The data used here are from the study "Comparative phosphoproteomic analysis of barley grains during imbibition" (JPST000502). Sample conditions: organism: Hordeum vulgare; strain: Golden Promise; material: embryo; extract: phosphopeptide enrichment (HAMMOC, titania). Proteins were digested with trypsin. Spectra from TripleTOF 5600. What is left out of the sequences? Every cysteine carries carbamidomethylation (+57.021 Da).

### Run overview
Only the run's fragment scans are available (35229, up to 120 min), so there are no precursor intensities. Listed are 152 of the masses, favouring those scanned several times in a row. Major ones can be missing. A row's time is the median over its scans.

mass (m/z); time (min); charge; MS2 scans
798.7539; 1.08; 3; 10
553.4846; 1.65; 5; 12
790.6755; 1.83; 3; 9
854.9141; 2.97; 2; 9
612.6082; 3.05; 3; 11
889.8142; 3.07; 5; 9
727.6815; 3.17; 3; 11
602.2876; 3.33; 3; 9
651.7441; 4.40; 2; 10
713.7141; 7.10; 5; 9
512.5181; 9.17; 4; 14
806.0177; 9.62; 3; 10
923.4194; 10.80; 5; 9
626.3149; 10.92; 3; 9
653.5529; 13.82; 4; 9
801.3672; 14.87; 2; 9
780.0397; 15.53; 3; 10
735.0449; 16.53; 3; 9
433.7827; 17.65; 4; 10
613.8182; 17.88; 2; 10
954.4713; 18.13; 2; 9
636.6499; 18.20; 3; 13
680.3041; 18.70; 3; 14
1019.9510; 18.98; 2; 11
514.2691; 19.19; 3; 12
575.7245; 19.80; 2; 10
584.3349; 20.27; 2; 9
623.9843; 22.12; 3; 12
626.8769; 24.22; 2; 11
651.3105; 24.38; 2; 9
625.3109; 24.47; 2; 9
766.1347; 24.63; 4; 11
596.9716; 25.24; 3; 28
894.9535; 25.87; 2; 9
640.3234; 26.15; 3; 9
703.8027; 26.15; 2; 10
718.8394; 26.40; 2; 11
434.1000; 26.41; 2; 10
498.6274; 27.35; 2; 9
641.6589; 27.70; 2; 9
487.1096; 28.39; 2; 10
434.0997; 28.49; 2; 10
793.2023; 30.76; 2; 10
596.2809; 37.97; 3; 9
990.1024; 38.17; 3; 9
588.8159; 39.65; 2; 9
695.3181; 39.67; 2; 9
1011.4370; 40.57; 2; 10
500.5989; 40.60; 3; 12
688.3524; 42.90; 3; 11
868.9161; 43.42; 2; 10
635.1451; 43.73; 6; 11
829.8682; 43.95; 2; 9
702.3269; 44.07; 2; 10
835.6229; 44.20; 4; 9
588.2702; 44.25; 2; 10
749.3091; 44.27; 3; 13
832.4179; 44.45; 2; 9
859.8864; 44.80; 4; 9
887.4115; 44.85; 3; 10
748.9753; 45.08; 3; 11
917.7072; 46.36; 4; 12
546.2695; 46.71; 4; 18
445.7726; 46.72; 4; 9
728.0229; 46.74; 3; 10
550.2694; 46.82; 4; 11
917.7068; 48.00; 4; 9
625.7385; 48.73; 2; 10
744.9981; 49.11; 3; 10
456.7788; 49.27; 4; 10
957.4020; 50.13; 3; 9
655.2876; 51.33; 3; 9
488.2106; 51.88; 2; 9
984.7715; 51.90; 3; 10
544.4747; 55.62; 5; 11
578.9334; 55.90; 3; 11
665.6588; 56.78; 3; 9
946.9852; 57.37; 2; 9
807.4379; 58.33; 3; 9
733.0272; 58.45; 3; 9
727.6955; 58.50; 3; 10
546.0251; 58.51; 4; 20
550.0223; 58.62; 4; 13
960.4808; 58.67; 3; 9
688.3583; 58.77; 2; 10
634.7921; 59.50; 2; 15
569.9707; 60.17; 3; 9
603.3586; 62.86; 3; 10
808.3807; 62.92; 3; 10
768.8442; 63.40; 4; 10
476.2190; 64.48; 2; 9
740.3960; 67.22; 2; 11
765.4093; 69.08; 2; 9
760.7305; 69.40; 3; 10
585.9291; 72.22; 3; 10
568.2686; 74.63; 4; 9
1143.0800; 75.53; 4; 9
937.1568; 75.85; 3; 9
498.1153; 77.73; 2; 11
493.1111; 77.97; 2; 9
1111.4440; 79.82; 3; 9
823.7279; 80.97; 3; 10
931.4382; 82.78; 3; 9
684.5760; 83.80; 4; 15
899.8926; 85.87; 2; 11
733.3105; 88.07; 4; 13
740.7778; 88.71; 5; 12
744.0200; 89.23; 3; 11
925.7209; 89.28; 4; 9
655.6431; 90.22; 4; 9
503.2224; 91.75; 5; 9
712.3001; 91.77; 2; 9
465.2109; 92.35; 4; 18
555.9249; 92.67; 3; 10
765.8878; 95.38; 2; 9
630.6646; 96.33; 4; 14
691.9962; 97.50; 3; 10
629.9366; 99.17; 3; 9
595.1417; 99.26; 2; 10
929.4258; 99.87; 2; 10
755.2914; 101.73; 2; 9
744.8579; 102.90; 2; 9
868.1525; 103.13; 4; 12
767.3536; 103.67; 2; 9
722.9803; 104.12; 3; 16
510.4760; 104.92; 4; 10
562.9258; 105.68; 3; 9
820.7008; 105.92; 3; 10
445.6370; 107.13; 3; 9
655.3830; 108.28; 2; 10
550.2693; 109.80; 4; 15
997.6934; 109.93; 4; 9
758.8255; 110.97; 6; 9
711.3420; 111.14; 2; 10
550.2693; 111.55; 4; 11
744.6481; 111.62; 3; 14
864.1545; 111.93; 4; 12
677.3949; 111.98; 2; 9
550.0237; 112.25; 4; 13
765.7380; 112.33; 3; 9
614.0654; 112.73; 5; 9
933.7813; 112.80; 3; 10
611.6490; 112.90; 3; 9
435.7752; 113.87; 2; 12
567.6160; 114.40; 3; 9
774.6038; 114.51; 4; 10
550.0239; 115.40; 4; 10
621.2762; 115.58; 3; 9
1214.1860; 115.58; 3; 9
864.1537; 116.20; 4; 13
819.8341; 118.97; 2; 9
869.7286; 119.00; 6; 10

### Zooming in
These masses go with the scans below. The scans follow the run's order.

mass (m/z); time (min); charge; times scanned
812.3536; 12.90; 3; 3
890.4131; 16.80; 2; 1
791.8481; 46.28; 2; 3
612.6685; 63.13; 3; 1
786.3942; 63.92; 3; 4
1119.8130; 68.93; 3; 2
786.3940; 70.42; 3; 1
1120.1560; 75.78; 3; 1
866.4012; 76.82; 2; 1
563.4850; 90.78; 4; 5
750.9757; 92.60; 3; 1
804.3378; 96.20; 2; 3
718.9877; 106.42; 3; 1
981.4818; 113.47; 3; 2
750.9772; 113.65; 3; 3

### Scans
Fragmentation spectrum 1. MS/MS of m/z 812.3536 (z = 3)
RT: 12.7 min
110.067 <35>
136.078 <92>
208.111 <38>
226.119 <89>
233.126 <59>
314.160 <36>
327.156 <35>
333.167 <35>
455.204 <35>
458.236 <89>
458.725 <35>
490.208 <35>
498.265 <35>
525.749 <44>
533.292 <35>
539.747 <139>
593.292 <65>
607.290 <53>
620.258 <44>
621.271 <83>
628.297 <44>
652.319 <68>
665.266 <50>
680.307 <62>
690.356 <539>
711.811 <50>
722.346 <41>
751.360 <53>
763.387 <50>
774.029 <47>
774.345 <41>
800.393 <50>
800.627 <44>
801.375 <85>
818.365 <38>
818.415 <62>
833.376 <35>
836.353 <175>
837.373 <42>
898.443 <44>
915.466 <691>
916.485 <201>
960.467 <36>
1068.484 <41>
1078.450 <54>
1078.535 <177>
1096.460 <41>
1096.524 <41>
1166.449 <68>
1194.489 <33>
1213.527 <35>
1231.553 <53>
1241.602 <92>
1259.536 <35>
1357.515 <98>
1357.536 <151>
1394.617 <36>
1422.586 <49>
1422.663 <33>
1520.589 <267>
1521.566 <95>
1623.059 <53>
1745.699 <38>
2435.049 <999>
Explained peaks: 593.29 y5; 690.36 y6 +P; 818.42 y7 +Q; 915.47 y8 +P; 458.24 y8^2; 1078.54 y9 +Y; 1241.60 y10 +Y; 751.36 y12^2 +PY; 680.31 b6; 1357.52 b11; 1520.59 b12 +Y; 1745.70 b14 +PQ; 800.39 y7-H2O; 801.38 y7-NH3; 898.44 y8-NH3; 836.35 b8-H3PO4; 1096.46 b10-H3PO4; 1259.54 b11-H3PO4; 1422.59 b12-H3PO4; 711.81 b12-H3PO4^2; 652.32 a6; 2435.05 precursor; 226.12 PQ internal; 136.08 immonium Y
Putative peptide: HREEGASS(+79.97)PYYYPQPGTRYP
Conf.: 75%
Alternative assignments: HREEGAS(+79.97)SPYYYPQPGTRYP 15%

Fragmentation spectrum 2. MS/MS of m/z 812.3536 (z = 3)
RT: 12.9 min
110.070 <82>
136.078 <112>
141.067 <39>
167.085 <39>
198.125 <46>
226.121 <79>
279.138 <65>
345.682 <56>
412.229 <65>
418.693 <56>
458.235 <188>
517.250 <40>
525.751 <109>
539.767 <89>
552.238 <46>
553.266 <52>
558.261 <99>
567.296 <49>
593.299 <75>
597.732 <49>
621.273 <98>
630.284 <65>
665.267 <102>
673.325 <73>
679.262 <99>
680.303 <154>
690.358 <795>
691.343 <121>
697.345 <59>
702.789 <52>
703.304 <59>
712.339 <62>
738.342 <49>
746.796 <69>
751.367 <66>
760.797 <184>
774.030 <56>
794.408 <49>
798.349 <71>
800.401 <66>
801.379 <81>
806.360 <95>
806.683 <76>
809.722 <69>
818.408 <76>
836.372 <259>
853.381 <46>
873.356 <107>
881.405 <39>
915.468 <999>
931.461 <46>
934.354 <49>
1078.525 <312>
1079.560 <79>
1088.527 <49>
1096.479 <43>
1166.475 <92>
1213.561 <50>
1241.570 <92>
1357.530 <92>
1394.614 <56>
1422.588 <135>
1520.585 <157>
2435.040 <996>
Explained peaks: 279.14 y2 +YP; 593.30 y5 +GTR; 690.36 y6 +P; 345.68 y6^2; 818.41 y7 +Q; 915.47 y8 +P; 458.24 y8^2; 1078.53 y9 +Y; 539.77 y9^2; 1241.57 y10 +Y; 751.37 y12^2 +PY; 680.30 b6; 934.35 b8 +SS(+79.97); 597.73 b10^2 +PY; 1357.53 b11 +Y; 679.26 b11^2; 1520.59 b12 +Y; 760.80 b12^2; 873.36 b14^2 +PQ; 673.33 y6-NH3; 800.40 y7-H2O; 801.38 y7-NH3; 836.37 b8-H3PO4; 418.69 b8-H3PO4^2; 1096.48 b10-H3PO4; 630.28 b11-H3PO4^2; 1422.59 b12-H3PO4; 806.36 precursor-H2O^3; 806.68 precursor-NH3^3; 2435.04 precursor; 412.23 PGTR internal; 110.07 immonium H; 136.08 immonium Y
Putative peptide: HREEGASS(+79.97)PYYYPQPGTRYP
Conf.: 65%
Alternative assignments: HREEGAS(+79.97)SPYYYPQPGTRYP 25%

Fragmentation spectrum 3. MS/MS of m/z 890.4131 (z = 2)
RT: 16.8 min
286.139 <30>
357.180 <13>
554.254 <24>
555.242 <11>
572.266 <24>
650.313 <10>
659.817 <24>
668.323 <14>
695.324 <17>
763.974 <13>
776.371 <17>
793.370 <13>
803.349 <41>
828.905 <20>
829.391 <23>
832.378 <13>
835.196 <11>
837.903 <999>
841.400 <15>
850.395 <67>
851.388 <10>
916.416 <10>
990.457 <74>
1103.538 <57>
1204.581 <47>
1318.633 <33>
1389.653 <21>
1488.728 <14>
Explained peaks: 793.37 y7; 850.40 y8 +G; 286.14 b3 +DAV; 357.18 b4 +A; 572.27 b6 +NT; 832.38 y8-H2O; 554.25 b6-H2O; 555.24 b6-NH3; 668.32 b7-NH3
Putative peptide: DAVANTLGMGGDNTNTTK
Conf.: 90%

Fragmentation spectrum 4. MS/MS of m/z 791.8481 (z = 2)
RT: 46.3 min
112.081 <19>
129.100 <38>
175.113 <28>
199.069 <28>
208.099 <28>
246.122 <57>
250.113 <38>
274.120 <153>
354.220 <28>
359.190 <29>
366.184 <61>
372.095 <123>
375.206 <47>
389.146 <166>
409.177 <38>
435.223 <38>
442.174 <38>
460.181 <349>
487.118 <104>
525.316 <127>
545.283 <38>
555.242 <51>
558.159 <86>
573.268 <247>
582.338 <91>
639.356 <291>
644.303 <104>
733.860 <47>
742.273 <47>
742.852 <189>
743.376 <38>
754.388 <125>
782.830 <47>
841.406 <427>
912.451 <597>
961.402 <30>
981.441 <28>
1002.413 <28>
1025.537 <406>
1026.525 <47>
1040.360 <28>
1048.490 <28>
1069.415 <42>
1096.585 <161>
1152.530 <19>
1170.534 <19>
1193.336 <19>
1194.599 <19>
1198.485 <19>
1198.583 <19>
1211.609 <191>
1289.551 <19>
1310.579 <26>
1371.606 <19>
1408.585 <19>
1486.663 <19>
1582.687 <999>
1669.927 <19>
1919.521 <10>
Explained peaks: 525.32 y5; 582.34 y6 +G; 639.36 y7 +G; 754.39 y8 +D; 841.41 y9 +S; 912.45 y10 +A; 1025.54 y11 +L; 1096.59 y12 +A; 1211.61 y13 +D; 372.10 b3 +S(+79.97)GF; 487.12 b4 +D; 558.16 b5 +A; 742.27 b7 +LA; 1408.59 b15; 354.22 y3-NH3; 1194.60 y13-NH3; 274.12 b3-H3PO4; 389.15 b4-H3PO4; 460.18 b5-H3PO4; 573.27 b6-H3PO4; 644.30 b7-H3PO4; 1040.36 b11-H2O; 1310.58 b15-H3PO4; 742.85 precursor-H3PO4^2; 782.83 precursor-H2O^2; 1582.69 precursor
Putative peptide: S(+79.97)GFDALASDGGPGPVR
Conf.: 99%

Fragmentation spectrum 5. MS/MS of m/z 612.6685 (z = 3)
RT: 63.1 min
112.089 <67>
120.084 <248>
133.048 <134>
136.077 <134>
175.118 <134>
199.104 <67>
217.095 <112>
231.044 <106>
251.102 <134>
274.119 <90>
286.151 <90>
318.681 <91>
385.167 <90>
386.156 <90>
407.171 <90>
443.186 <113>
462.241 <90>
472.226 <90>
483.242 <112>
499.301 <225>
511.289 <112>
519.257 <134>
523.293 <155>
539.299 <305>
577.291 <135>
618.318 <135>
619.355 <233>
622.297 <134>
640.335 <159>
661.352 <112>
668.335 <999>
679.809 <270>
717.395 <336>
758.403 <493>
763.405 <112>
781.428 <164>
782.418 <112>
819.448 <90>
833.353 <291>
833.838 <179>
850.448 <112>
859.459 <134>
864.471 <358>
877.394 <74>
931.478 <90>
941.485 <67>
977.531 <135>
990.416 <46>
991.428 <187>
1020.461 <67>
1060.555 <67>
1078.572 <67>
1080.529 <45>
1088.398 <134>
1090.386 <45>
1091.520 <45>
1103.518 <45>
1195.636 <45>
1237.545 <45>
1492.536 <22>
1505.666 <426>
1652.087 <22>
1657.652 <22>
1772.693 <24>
Explained peaks: 661.35 y6; 758.40 y7 +P; 859.46 y8 +T; 519.26 b5; 618.32 b6 +V; 717.40 b7 +V; 864.47 b8 +F; 977.53 b9 +I; 1078.57 b10 +T; 120.08 immonium F
Putative peptide: GGKFEVVFITPTGEQVK
Conf.: 90%

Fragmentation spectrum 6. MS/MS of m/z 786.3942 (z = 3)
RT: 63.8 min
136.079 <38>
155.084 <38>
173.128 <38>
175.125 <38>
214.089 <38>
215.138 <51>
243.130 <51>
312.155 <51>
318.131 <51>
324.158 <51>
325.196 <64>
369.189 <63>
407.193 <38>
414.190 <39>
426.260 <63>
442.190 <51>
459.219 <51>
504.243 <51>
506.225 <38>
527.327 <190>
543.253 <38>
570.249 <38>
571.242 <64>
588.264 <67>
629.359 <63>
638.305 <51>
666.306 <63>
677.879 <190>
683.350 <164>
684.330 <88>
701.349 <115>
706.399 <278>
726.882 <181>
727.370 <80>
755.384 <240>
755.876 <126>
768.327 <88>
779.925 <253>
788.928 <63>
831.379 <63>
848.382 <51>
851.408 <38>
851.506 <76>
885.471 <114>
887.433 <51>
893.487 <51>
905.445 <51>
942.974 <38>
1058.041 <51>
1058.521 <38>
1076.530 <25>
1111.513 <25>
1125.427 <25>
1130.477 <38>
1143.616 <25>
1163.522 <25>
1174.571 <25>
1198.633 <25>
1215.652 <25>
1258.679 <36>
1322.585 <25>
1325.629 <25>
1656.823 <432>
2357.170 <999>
Explained peaks: 527.33 y5; 851.51 y8 +PAR; 426.26 y8^2; 726.88 y13^2; 755.38 y14^2 +G; 1656.82 y15 +F; 885.47 y16^2 +I; 1058.04 y20^2; 243.13 b2 +EL; 588.26 b6; 701.35 b7 +I; 905.45 b9 +FG; 1325.63 b13; 629.36 y12-H3PO4^2; 677.88 y13-H3PO4^2; 706.40 y14-H3PO4^2; 779.93 y15-H3PO4^2; 893.49 y17-H3PO4^2; 312.16 b3-H2O; 570.25 b6-H2O; 571.24 b6-NH3; 684.33 b7-NH3; 831.38 b8-NH3; 887.43 b9-H2O; 215.14 a2; 2357.17 precursor; 324.16 PPE internal; 325.20 PAR internal
Putative peptide: ELSGSNIFGPPPET(+79.97)PARPLAAR
Conf.: 90%

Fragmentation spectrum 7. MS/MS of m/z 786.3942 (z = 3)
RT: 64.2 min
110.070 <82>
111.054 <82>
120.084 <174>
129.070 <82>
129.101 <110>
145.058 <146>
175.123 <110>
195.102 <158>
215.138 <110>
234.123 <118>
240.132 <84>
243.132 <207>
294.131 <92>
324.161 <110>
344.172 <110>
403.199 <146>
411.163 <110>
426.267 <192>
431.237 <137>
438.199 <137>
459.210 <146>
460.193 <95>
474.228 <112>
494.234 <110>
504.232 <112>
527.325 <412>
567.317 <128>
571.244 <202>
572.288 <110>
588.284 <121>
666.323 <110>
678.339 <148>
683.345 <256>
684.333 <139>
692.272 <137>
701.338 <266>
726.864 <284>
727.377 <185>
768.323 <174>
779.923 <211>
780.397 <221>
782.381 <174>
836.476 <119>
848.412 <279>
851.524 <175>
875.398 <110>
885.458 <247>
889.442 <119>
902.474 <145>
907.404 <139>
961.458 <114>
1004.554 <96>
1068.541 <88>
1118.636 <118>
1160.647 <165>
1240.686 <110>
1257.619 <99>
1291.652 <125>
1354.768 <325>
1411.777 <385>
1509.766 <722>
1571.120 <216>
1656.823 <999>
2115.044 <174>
Same precursor as scan 6 and at about the same time. The peaks in common include scan 6's b2, b7, y5, y8, y8^2, y15 and y16^2.
Explained peaks: 527.33 y5; 851.52 y8 +PAR; 426.27 y8^2; 678.34 y12^2; 726.86 y13^2 +P; 1509.77 y14 +G; 1656.82 y15 +F; 885.46 y16^2 +I; 2115.04 y20; 243.13 b2 +EL; 474.23 b5 +SGS; 701.34 b7 +NI; 848.41 b8 +F; 572.29 y10-H2O^2; 1160.65 y11-H3PO4; 1354.77 y13-H3PO4; 1411.78 y14-H3PO4; 779.92 y15-H3PO4^2; 836.48 y16-H3PO4^2; 571.24 b6-NH3; 683.35 b7-H2O; 684.33 b7-NH3; 907.40 b17-NH3^2; 215.14 a2; 780.40 precursor-H2O^3
Putative peptide: ELSGSNIFGPPPET(+79.97)PARPLAAR
Conf.: 90%

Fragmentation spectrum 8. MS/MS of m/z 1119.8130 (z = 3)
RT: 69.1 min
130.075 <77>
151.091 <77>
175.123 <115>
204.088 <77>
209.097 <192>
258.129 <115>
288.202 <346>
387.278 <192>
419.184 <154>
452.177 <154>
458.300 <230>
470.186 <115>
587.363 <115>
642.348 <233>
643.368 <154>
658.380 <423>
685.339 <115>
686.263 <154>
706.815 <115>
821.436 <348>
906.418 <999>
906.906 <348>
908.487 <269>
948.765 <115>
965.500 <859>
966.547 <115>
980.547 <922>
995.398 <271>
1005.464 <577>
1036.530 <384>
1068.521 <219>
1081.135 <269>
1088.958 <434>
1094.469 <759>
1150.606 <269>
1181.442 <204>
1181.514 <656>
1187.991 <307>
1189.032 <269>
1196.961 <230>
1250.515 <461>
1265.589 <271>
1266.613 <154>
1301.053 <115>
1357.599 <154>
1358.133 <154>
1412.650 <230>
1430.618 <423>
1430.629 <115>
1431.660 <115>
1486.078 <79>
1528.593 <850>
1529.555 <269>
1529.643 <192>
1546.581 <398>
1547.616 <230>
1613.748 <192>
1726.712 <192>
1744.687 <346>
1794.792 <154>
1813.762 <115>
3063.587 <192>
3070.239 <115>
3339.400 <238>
Explained peaks: 288.20 y2 +LR; 387.28 y3 +V; 458.30 y4 +A; 658.38 y6 +AE; 821.44 y7 +Y; 908.49 y8 +S; 965.50 y9 +G; 1036.53 y10 +A; 1150.61 y11 +N; 1265.59 y12 +D; 1412.65 y13 +M(+15.99); 706.82 y13^2; 1613.75 y15 +SN; 906.42 y17^2 +PT; 1005.46 y19^2 +PT; 1088.96 y20^2 +S(+79.97); 1301.05 y24^2; 470.19 b5; 686.26 b7 +DT; 995.40 b10 +ATH; 1094.47 b11 +V; 1181.51 b12 +S; 1546.58 b15 +S(+79.97)PT; 1744.69 b17 +PT; 1196.96 b23^2; 1486.08 b29^2; 3070.24 b30 +V; 1794.79 y17-NH3; 452.18 b5-H2O; 1250.52 b13-H3PO4; 1528.59 b15-H2O; 1529.56 b15-NH3; 1726.71 b17-H2O; 1813.76 b18-H2O
Putative peptide: (-17.03)-QGTEADTATHVSS(+79.97)PTPTSNM(+15.99)DNAGSYAEAVLR
Conf.: 98%

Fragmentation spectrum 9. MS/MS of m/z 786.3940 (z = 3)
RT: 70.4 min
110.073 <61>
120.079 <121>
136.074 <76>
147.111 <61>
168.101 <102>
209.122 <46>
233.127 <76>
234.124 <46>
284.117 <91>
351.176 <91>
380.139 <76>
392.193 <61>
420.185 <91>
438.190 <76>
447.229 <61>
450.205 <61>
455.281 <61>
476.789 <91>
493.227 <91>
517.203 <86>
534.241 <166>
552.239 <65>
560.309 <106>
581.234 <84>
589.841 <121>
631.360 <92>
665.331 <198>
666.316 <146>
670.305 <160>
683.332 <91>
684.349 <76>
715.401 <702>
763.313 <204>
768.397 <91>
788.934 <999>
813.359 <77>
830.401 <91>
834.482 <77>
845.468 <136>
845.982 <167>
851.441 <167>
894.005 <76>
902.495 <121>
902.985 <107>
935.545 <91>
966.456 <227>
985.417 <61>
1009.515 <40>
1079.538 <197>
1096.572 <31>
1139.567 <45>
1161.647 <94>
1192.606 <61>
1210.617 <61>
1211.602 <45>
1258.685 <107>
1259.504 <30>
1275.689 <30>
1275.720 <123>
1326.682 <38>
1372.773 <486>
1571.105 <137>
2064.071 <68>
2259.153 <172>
Explained peaks: 476.79 y9^2; 589.84 y11^2 +PE; 1275.72 y12 +P; 1372.77 y13 +P; 715.40 y14^2 +G; 788.93 y15^2 +F; 845.47 y16^2 +I; 902.50 y17^2 +N; 985.42 b9; 935.55 y9-NH3; 1161.65 y11-NH3; 1258.69 y12-NH3; 683.33 b7-H3PO4; 763.31 b7-H2O; 830.40 b8-H3PO4; 120.08 immonium F
Putative peptide: ELS(+79.97)GSNIFGPPPETPARPLAAR
Conf.: 60%
Alternative assignments: ELSGS(+79.97)NIFGPPPETPARPLAAR 30%

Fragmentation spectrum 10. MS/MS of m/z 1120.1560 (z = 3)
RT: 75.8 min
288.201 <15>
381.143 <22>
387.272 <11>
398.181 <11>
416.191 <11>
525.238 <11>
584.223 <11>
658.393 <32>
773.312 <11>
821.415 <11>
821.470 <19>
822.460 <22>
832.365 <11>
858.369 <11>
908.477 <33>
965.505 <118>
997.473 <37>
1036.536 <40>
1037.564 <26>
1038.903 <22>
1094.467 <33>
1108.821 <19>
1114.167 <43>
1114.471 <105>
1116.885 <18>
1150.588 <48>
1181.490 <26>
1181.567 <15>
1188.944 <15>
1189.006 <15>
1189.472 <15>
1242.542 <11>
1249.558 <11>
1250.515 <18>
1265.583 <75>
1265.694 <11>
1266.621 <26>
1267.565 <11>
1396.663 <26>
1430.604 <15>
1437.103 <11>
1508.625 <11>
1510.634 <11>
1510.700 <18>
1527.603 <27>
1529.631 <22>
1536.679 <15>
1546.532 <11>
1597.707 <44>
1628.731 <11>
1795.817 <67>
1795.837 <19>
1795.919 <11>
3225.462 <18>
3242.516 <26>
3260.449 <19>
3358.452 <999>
Against scan 8, this peptide measures about 1.03 Da heavier. Recurring here: scan 8's y2, y3, y6, y8, y9, y10 and y11.
Explained peaks: 288.20 y2 +LR; 387.27 y3 +V; 658.39 y6 +AEA; 908.48 y8 +SY; 965.51 y9 +G; 1036.54 y10 +A; 1150.59 y11 +N; 1396.66 y13 +MD; 1510.70 y14 +N; 1597.71 y15 +S; 1795.84 y17 +PT; 997.47 y19^2 +PT; 1242.54 y23^2; 1536.68 y29^2; 584.22 b6-H2O; 1094.47 b11-NH3; 1181.49 b12-NH3; 1267.57 b13-H3PO4; 773.31 b15-H2O^2; 832.37 b17-H3PO4^2; 1038.90 b20-NH3^2; 1527.60 b30-NH3^2; 1114.17 precursor-H2O^3; 1114.47 precursor-NH3^3; 3358.45 precursor
Putative peptide: QGTEADTATHVSS(+79.97)PTPTSNMDNAGSYAEAVLR
Conf.: 75%
Alternative assignments: QGTEADTATHVS(+79.97)SPTPTSNMDNAGSYAEAVLR 10%; another sequence or form 15%

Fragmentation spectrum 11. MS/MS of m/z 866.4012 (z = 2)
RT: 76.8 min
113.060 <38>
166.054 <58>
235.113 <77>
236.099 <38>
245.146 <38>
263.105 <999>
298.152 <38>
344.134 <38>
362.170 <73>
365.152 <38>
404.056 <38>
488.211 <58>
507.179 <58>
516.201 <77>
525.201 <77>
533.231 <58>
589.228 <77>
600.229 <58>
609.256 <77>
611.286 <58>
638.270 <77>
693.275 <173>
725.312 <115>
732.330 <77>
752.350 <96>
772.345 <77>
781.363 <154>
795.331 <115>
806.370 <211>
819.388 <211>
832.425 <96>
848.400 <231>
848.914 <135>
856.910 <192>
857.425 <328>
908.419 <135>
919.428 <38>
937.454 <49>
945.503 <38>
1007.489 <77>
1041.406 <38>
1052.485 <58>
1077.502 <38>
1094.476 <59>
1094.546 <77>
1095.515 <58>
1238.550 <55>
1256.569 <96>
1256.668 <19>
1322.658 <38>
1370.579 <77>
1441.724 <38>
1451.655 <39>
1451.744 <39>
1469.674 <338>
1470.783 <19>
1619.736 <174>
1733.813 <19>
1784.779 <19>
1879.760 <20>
Explained peaks: 166.05 y1 +M(+15.99); 362.17 y3 +VP; 795.33 y7; 908.42 y8 +I; 1007.49 y9 +V; 263.11 b2 +DF; 525.20 b4 +FD; 638.27 b5 +L; 725.31 b6 +S; 937.45 b8 +VI; 1052.49 b9 +D; 1256.57 b11 +GF; 1469.67 b13 +NV; 1077.50 y10-NH3; 507.18 b4-H2O; 806.37 b7-H2O; 1238.55 b11-H2O; 1451.66 b13-H2O
Putative peptide: DFFDLSVIDGFNVPM(+15.99)
Conf.: 98%

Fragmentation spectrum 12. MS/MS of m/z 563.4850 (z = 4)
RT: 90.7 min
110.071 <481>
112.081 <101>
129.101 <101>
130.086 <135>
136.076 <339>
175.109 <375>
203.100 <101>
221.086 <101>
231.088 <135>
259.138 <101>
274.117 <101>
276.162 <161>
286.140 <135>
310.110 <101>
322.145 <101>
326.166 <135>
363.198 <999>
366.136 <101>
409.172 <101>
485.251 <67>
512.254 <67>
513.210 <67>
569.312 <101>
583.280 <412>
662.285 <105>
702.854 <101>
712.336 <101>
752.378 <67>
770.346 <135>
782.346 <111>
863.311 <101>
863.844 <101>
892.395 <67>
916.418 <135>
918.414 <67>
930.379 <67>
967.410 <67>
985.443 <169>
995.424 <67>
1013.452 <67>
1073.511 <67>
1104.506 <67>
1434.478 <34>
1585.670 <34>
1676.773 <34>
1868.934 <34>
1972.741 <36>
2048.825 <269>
Explained peaks: 276.16 y2 +TR; 363.20 y3 +S; 583.28 y5 +GY; 712.34 y6 +E; 916.42 y8 +FG; 2048.83 y18; 203.10 b2 +TT; 512.25 b5 +TAH; 259.14 y2-NH3; 985.44 y9-H3PO4; 286.14 b3-H2O; 1013.45 b10-H2O; 1104.51 b11-CH4SO; 175.11 a2; 409.17 GYST internal; 110.07 immonium H; 136.08 immonium Y
Putative peptide: TTTAHGDVM(+15.99)THS(+79.97)FGEGYSTR
Conf.: 80%
Alternative assignments: TTTAHGDVM(+15.99)T(+79.97)HSFGEGYSTR 5%; another sequence or form 15%

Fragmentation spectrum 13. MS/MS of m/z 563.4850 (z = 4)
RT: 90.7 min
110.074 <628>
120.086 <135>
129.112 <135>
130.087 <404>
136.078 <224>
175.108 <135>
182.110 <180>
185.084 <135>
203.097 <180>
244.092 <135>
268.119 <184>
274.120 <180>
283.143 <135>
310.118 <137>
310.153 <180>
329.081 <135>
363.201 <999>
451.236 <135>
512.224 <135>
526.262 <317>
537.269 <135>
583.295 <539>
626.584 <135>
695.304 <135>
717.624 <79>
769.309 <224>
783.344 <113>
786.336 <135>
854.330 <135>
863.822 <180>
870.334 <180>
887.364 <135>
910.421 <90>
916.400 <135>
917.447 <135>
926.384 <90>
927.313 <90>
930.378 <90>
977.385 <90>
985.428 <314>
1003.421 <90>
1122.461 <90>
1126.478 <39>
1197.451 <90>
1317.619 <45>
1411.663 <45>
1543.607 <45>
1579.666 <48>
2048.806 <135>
Explained peaks: 363.20 y3 +STR; 526.26 y4 +Y; 583.30 y5 +G; 916.40 y8 +FGE; 870.33 y15^2; 2048.81 y18 +TAH; 283.14 y5-H2O^2; 695.30 y6-NH3; 985.43 y9-H3PO4; 854.33 b16-H2O^2; 175.11 a2; 244.09 GEG internal; 110.07 immonium H; 129.11 immonium R; 136.08 immonium Y
Putative peptide: TTTAHGDVM(+15.99)THS(+79.97)FGEGYSTR
Conf.: 75%
Alternative assignments: TTTAHGDVM(+15.99)T(+79.97)HSFGEGYSTR 10%; another sequence or form 15%

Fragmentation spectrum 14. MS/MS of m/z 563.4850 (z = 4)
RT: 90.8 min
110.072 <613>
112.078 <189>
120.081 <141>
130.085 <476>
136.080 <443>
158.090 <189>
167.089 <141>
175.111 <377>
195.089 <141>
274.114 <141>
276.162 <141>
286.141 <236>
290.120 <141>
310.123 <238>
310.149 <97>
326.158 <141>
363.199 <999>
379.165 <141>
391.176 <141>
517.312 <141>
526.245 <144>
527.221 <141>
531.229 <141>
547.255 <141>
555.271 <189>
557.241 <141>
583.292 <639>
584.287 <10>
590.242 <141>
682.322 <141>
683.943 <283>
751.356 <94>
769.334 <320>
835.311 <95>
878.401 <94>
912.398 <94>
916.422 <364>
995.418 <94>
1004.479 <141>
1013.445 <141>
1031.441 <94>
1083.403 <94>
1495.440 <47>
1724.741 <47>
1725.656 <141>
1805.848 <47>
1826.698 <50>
Explained peaks: 276.16 y2 +TR; 363.20 y3 +S; 583.29 y5 +GY; 769.33 y7 +GE; 916.42 y8 +F; 1083.40 y9 +S(+79.97); 1031.44 b10; 1725.66 b16; 158.09 y1-NH3; 286.14 b3-H2O; 912.40 b9-H2O; 1013.45 b10-H2O; 175.11 a2; 310.15 TAH internal; 110.07 immonium H; 120.08 immonium F
Putative peptide: TTTAHGDVM(+15.99)THS(+79.97)FGEGYSTR
Conf.: 45%
Alternative assignments: T(+79.97)TTAHGDVM(+15.99)THSFGEGYSTR 20%; TT(+79.97)TAHGDVM(+15.99)THSFGEGYSTR 15%; TTT(+79.97)AHGDVM(+15.99)THSFGEGYSTR 5%; another sequence or form 15%

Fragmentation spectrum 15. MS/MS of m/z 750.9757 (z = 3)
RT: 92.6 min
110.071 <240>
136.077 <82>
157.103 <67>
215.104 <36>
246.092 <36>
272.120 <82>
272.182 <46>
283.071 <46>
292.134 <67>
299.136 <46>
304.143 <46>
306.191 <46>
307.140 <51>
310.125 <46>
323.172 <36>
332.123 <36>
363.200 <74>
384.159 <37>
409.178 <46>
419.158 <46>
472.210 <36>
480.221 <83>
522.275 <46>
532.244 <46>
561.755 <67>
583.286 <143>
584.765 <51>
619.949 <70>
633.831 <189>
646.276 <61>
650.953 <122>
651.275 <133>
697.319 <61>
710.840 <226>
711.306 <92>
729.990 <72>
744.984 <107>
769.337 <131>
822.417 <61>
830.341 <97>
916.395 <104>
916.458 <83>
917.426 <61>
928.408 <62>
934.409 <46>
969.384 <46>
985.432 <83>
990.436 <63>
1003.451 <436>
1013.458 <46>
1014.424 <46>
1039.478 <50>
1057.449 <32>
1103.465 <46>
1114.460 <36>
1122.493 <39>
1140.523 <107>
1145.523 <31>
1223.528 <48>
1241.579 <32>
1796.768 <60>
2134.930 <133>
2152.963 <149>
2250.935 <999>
Explained peaks: 363.20 y3 +STR; 583.29 y5 +GY; 1003.45 y9; 1140.52 y10 +H; 1796.77 y16; 934.41 y17^2 +A; 283.07 b2 +T(+79.97)T; 985.43 y9-H2O; 1122.49 y10-H2O; 561.76 y10-H2O^2; 744.98 precursor-H2O^3; 419.16 GDVM(+15.99) internal; 110.07 immonium H; 136.08 immonium Y
Putative peptide: T(+79.97)TTAHGDVM(+15.99)THSFGEGYSTR
Conf.: 60%
Alternative assignments: TT(+79.97)TAHGDVM(+15.99)THSFGEGYSTR 25%; another sequence or form 15%

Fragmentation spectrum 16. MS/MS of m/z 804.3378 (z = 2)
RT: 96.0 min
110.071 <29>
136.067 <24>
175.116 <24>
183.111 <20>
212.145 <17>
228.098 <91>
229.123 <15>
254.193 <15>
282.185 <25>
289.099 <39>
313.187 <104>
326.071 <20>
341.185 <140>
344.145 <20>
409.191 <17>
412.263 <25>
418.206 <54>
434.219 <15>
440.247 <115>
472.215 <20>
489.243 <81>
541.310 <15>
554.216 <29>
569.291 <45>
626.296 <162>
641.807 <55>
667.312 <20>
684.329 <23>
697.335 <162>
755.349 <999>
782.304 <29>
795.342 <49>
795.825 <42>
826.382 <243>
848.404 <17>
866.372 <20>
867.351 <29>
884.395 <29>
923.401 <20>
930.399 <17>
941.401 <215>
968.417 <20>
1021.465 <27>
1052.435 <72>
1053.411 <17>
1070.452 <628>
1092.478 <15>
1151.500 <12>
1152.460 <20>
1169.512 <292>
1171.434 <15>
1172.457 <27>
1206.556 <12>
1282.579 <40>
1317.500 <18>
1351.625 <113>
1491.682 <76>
Explained peaks: 175.12 y1 +R; 418.21 y3 +NE; 489.24 y4 +A; 626.30 y5 +H; 697.34 y6 +A; 826.38 y7 +E; 941.40 y8 +D; 1070.45 y9 +E; 1169.51 y10 +V; 1282.58 y11 +L; 641.81 y11^2; 326.07 b3 +TGS(+79.97); 782.30 b7; 472.22 y4-NH3; 923.40 y8-H2O; 1052.44 y9-H2O; 1053.41 y9-NH3; 1151.50 y10-H2O; 1351.63 y12-H3PO4; 228.10 b3-H3PO4; 341.19 b4-H3PO4; 440.25 b5-H3PO4; 569.29 b6-H3PO4; 684.33 b7-H3PO4; 884.40 b9-H3PO4; 1021.47 b10-H3PO4; 1092.48 b11-H3PO4; 1172.46 b11-H2O; 1206.56 b12-H3PO4; 755.35 precursor-H3PO4^2; 795.34 precursor-H2O^2; 795.83 precursor-NH3^2; 344.15 VED internal; 110.07 immonium H
Putative peptide: TGS(+79.97)LVEDEAHANER
Conf.: 85%
Alternative assignments: T(+79.97)GSLVEDEAHANER 10%

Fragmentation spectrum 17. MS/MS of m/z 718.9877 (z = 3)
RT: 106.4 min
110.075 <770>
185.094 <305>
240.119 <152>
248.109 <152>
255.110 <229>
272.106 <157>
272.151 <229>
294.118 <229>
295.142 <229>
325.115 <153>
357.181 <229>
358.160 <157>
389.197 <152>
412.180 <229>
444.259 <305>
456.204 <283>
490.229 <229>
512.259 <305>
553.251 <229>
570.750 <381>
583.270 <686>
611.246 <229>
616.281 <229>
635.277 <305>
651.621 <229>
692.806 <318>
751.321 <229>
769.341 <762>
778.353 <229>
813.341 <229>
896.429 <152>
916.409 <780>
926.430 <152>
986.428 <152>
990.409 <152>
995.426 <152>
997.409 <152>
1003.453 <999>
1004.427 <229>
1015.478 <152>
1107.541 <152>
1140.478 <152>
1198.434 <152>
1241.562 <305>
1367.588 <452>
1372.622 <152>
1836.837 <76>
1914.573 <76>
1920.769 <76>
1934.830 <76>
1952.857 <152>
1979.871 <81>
Explained peaks: 769.34 y7; 916.41 y8 +F; 1003.45 y9 +S; 570.75 y10^2 +H; 1241.56 y11 +T; 1372.62 y12 +M; 1952.86 y18; 651.62 y18^3; 986.43 y9-NH3; 813.34 y15-H2O^2; 1934.83 y18-H2O; 185.09 b2-H2O; 357.18 b4-H2O
Putative peptide: TTTAHGDVMTHSFGEGYSTR
Conf.: 90%

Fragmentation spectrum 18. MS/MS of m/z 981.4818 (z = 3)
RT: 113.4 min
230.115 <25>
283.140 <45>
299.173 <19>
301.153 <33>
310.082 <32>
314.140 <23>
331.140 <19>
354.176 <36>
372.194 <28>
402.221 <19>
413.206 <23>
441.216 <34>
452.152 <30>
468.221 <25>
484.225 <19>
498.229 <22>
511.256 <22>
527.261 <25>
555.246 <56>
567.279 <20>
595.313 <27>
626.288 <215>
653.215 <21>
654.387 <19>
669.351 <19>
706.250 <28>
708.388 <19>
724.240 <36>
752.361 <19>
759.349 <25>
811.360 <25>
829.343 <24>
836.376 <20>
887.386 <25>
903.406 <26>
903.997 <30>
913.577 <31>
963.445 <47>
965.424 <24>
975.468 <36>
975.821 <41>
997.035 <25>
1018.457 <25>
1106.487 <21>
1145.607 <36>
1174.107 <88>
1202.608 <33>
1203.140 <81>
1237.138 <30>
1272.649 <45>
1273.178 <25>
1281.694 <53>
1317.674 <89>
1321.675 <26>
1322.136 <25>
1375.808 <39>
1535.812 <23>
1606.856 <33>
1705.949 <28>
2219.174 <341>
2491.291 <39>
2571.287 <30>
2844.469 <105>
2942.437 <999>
Explained peaks: 913.58 y9; 1375.81 y13; 1535.81 y14 +C; 1606.86 y15 +A; 1705.95 y16 +V; 904.00 y17^2 +T; 997.04 y19^2 +SV; 2219.17 y21 +PE; 1145.61 y22^2 +A; 1174.11 y23^2 +G; 1202.61 y24^2 +G; 2571.29 y25 +S(+79.97); 230.12 b3 +SAA; 301.15 b4 +A; 372.19 b5 +A; 1237.14 y25-H3PO4^2; 1272.65 y26-H3PO4^2; 283.14 b4-H2O; 354.18 b5-H2O; 441.22 b6-H3PO4; 498.23 b7-H3PO4; 555.25 b8-H3PO4; 626.29 b9-H3PO4; 706.25 b9-H2O; 975.47 precursor-H2O^3; 975.82 precursor-NH3^3; 2942.44 precursor; 310.08 AAS(+79.97) internal; 413.21 PESV internal
Putative peptide: SAAAAS(+79.97)GGAPESVTVACPDHLIIADLAVAK
Conf.: 80%
Alternative assignments: S(+79.97)AAAASGGAPESVTVACPDHLIIADLAVAK 5%

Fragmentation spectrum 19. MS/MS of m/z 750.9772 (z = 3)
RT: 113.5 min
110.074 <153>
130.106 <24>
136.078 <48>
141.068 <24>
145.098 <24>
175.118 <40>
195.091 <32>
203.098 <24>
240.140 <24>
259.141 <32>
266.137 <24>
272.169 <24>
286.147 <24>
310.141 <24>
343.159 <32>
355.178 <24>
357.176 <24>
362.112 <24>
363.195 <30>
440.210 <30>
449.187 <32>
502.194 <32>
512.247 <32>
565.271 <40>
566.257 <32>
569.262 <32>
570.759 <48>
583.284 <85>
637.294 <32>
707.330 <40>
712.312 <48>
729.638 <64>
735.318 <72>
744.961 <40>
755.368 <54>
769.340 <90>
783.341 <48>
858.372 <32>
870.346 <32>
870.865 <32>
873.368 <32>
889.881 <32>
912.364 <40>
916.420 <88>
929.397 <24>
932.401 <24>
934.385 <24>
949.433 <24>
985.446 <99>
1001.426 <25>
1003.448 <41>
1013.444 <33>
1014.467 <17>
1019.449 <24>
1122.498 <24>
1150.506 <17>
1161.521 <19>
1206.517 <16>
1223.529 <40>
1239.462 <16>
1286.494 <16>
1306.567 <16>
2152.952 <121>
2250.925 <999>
Against scan 17, the neutral mass is about 95.97 Da heavier. Recurring here: that scan's y7, y8, y9 and y10^2.
Explained peaks: 175.12 y1 +R; 363.20 y3 +ST; 583.28 y5 +GY; 712.31 y6 +E; 769.34 y7 +G; 916.42 y8 +F; 1003.45 y9 +S; 570.76 y10^2 +H; 870.35 y15^2; 512.25 b5; 569.26 b6 +G; 259.14 y2-NH3; 565.27 y5-H2O; 566.26 y5-NH3; 985.45 y9-H2O; 1122.50 y10-H2O; 1223.53 y11-H3PO4; 735.32 y13-H3PO4^2; 889.88 y16-H3PO4^2; 357.18 b4-H2O; 1013.44 b10-H3PO4; 1150.51 b11-H3PO4; 729.64 precursor-CH4SO^3; 744.96 precursor-H2O^3; 2250.93 precursor; 110.07 immonium H; 136.08 immonium Y
Putative peptide: TTTAHGDVM(+15.99)T(+79.97)HSFGEGYSTR
Conf.: 90%
Alternative assignments: TTTAHGDVM(+15.99)THS(+79.97)FGEGYSTR 5%

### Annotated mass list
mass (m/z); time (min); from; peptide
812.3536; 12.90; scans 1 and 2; HREEGASS(+79.97)PYYYPQPGTRYP (site uncertain)
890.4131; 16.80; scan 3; DAVANTLGMGGDNTNTTK
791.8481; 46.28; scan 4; S(+79.97)GFDALASDGGPGPVR
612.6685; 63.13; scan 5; GGKFEVVFITPTGEQVK
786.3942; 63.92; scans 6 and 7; ELSGSNIFGPPPET(+79.97)PARPLAAR
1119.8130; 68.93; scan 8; (-17.03)-QGTEADTATHVSS(+79.97)PTPTSNM(+15.99)DNAGSYAEAVLR
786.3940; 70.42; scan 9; ELS(+79.97)GSNIFGPPPETPARPLAAR (site uncertain)
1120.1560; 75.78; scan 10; QGTEADTATHVSS(+79.97)PTPTSNMDNAGSYAEAVLR (site uncertain)
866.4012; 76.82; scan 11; DFFDLSVIDGFNVPM(+15.99)
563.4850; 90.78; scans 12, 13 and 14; TTTAHGDVM(+15.99)THS(+79.97)FGEGYSTR (site uncertain)
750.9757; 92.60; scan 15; T(+79.97)TTAHGDVM(+15.99)THSFGEGYSTR (site uncertain)
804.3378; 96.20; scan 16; TGS(+79.97)LVEDEAHANER (site uncertain)
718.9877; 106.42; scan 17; TTTAHGDVMTHSFGEGYSTR
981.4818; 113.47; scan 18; SAAAAS(+79.97)GGAPESVTVACPDHLIIADLAVAK (site uncertain)
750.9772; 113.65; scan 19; TTTAHGDVM(+15.99)T(+79.97)HSFGEGYSTR (site uncertain)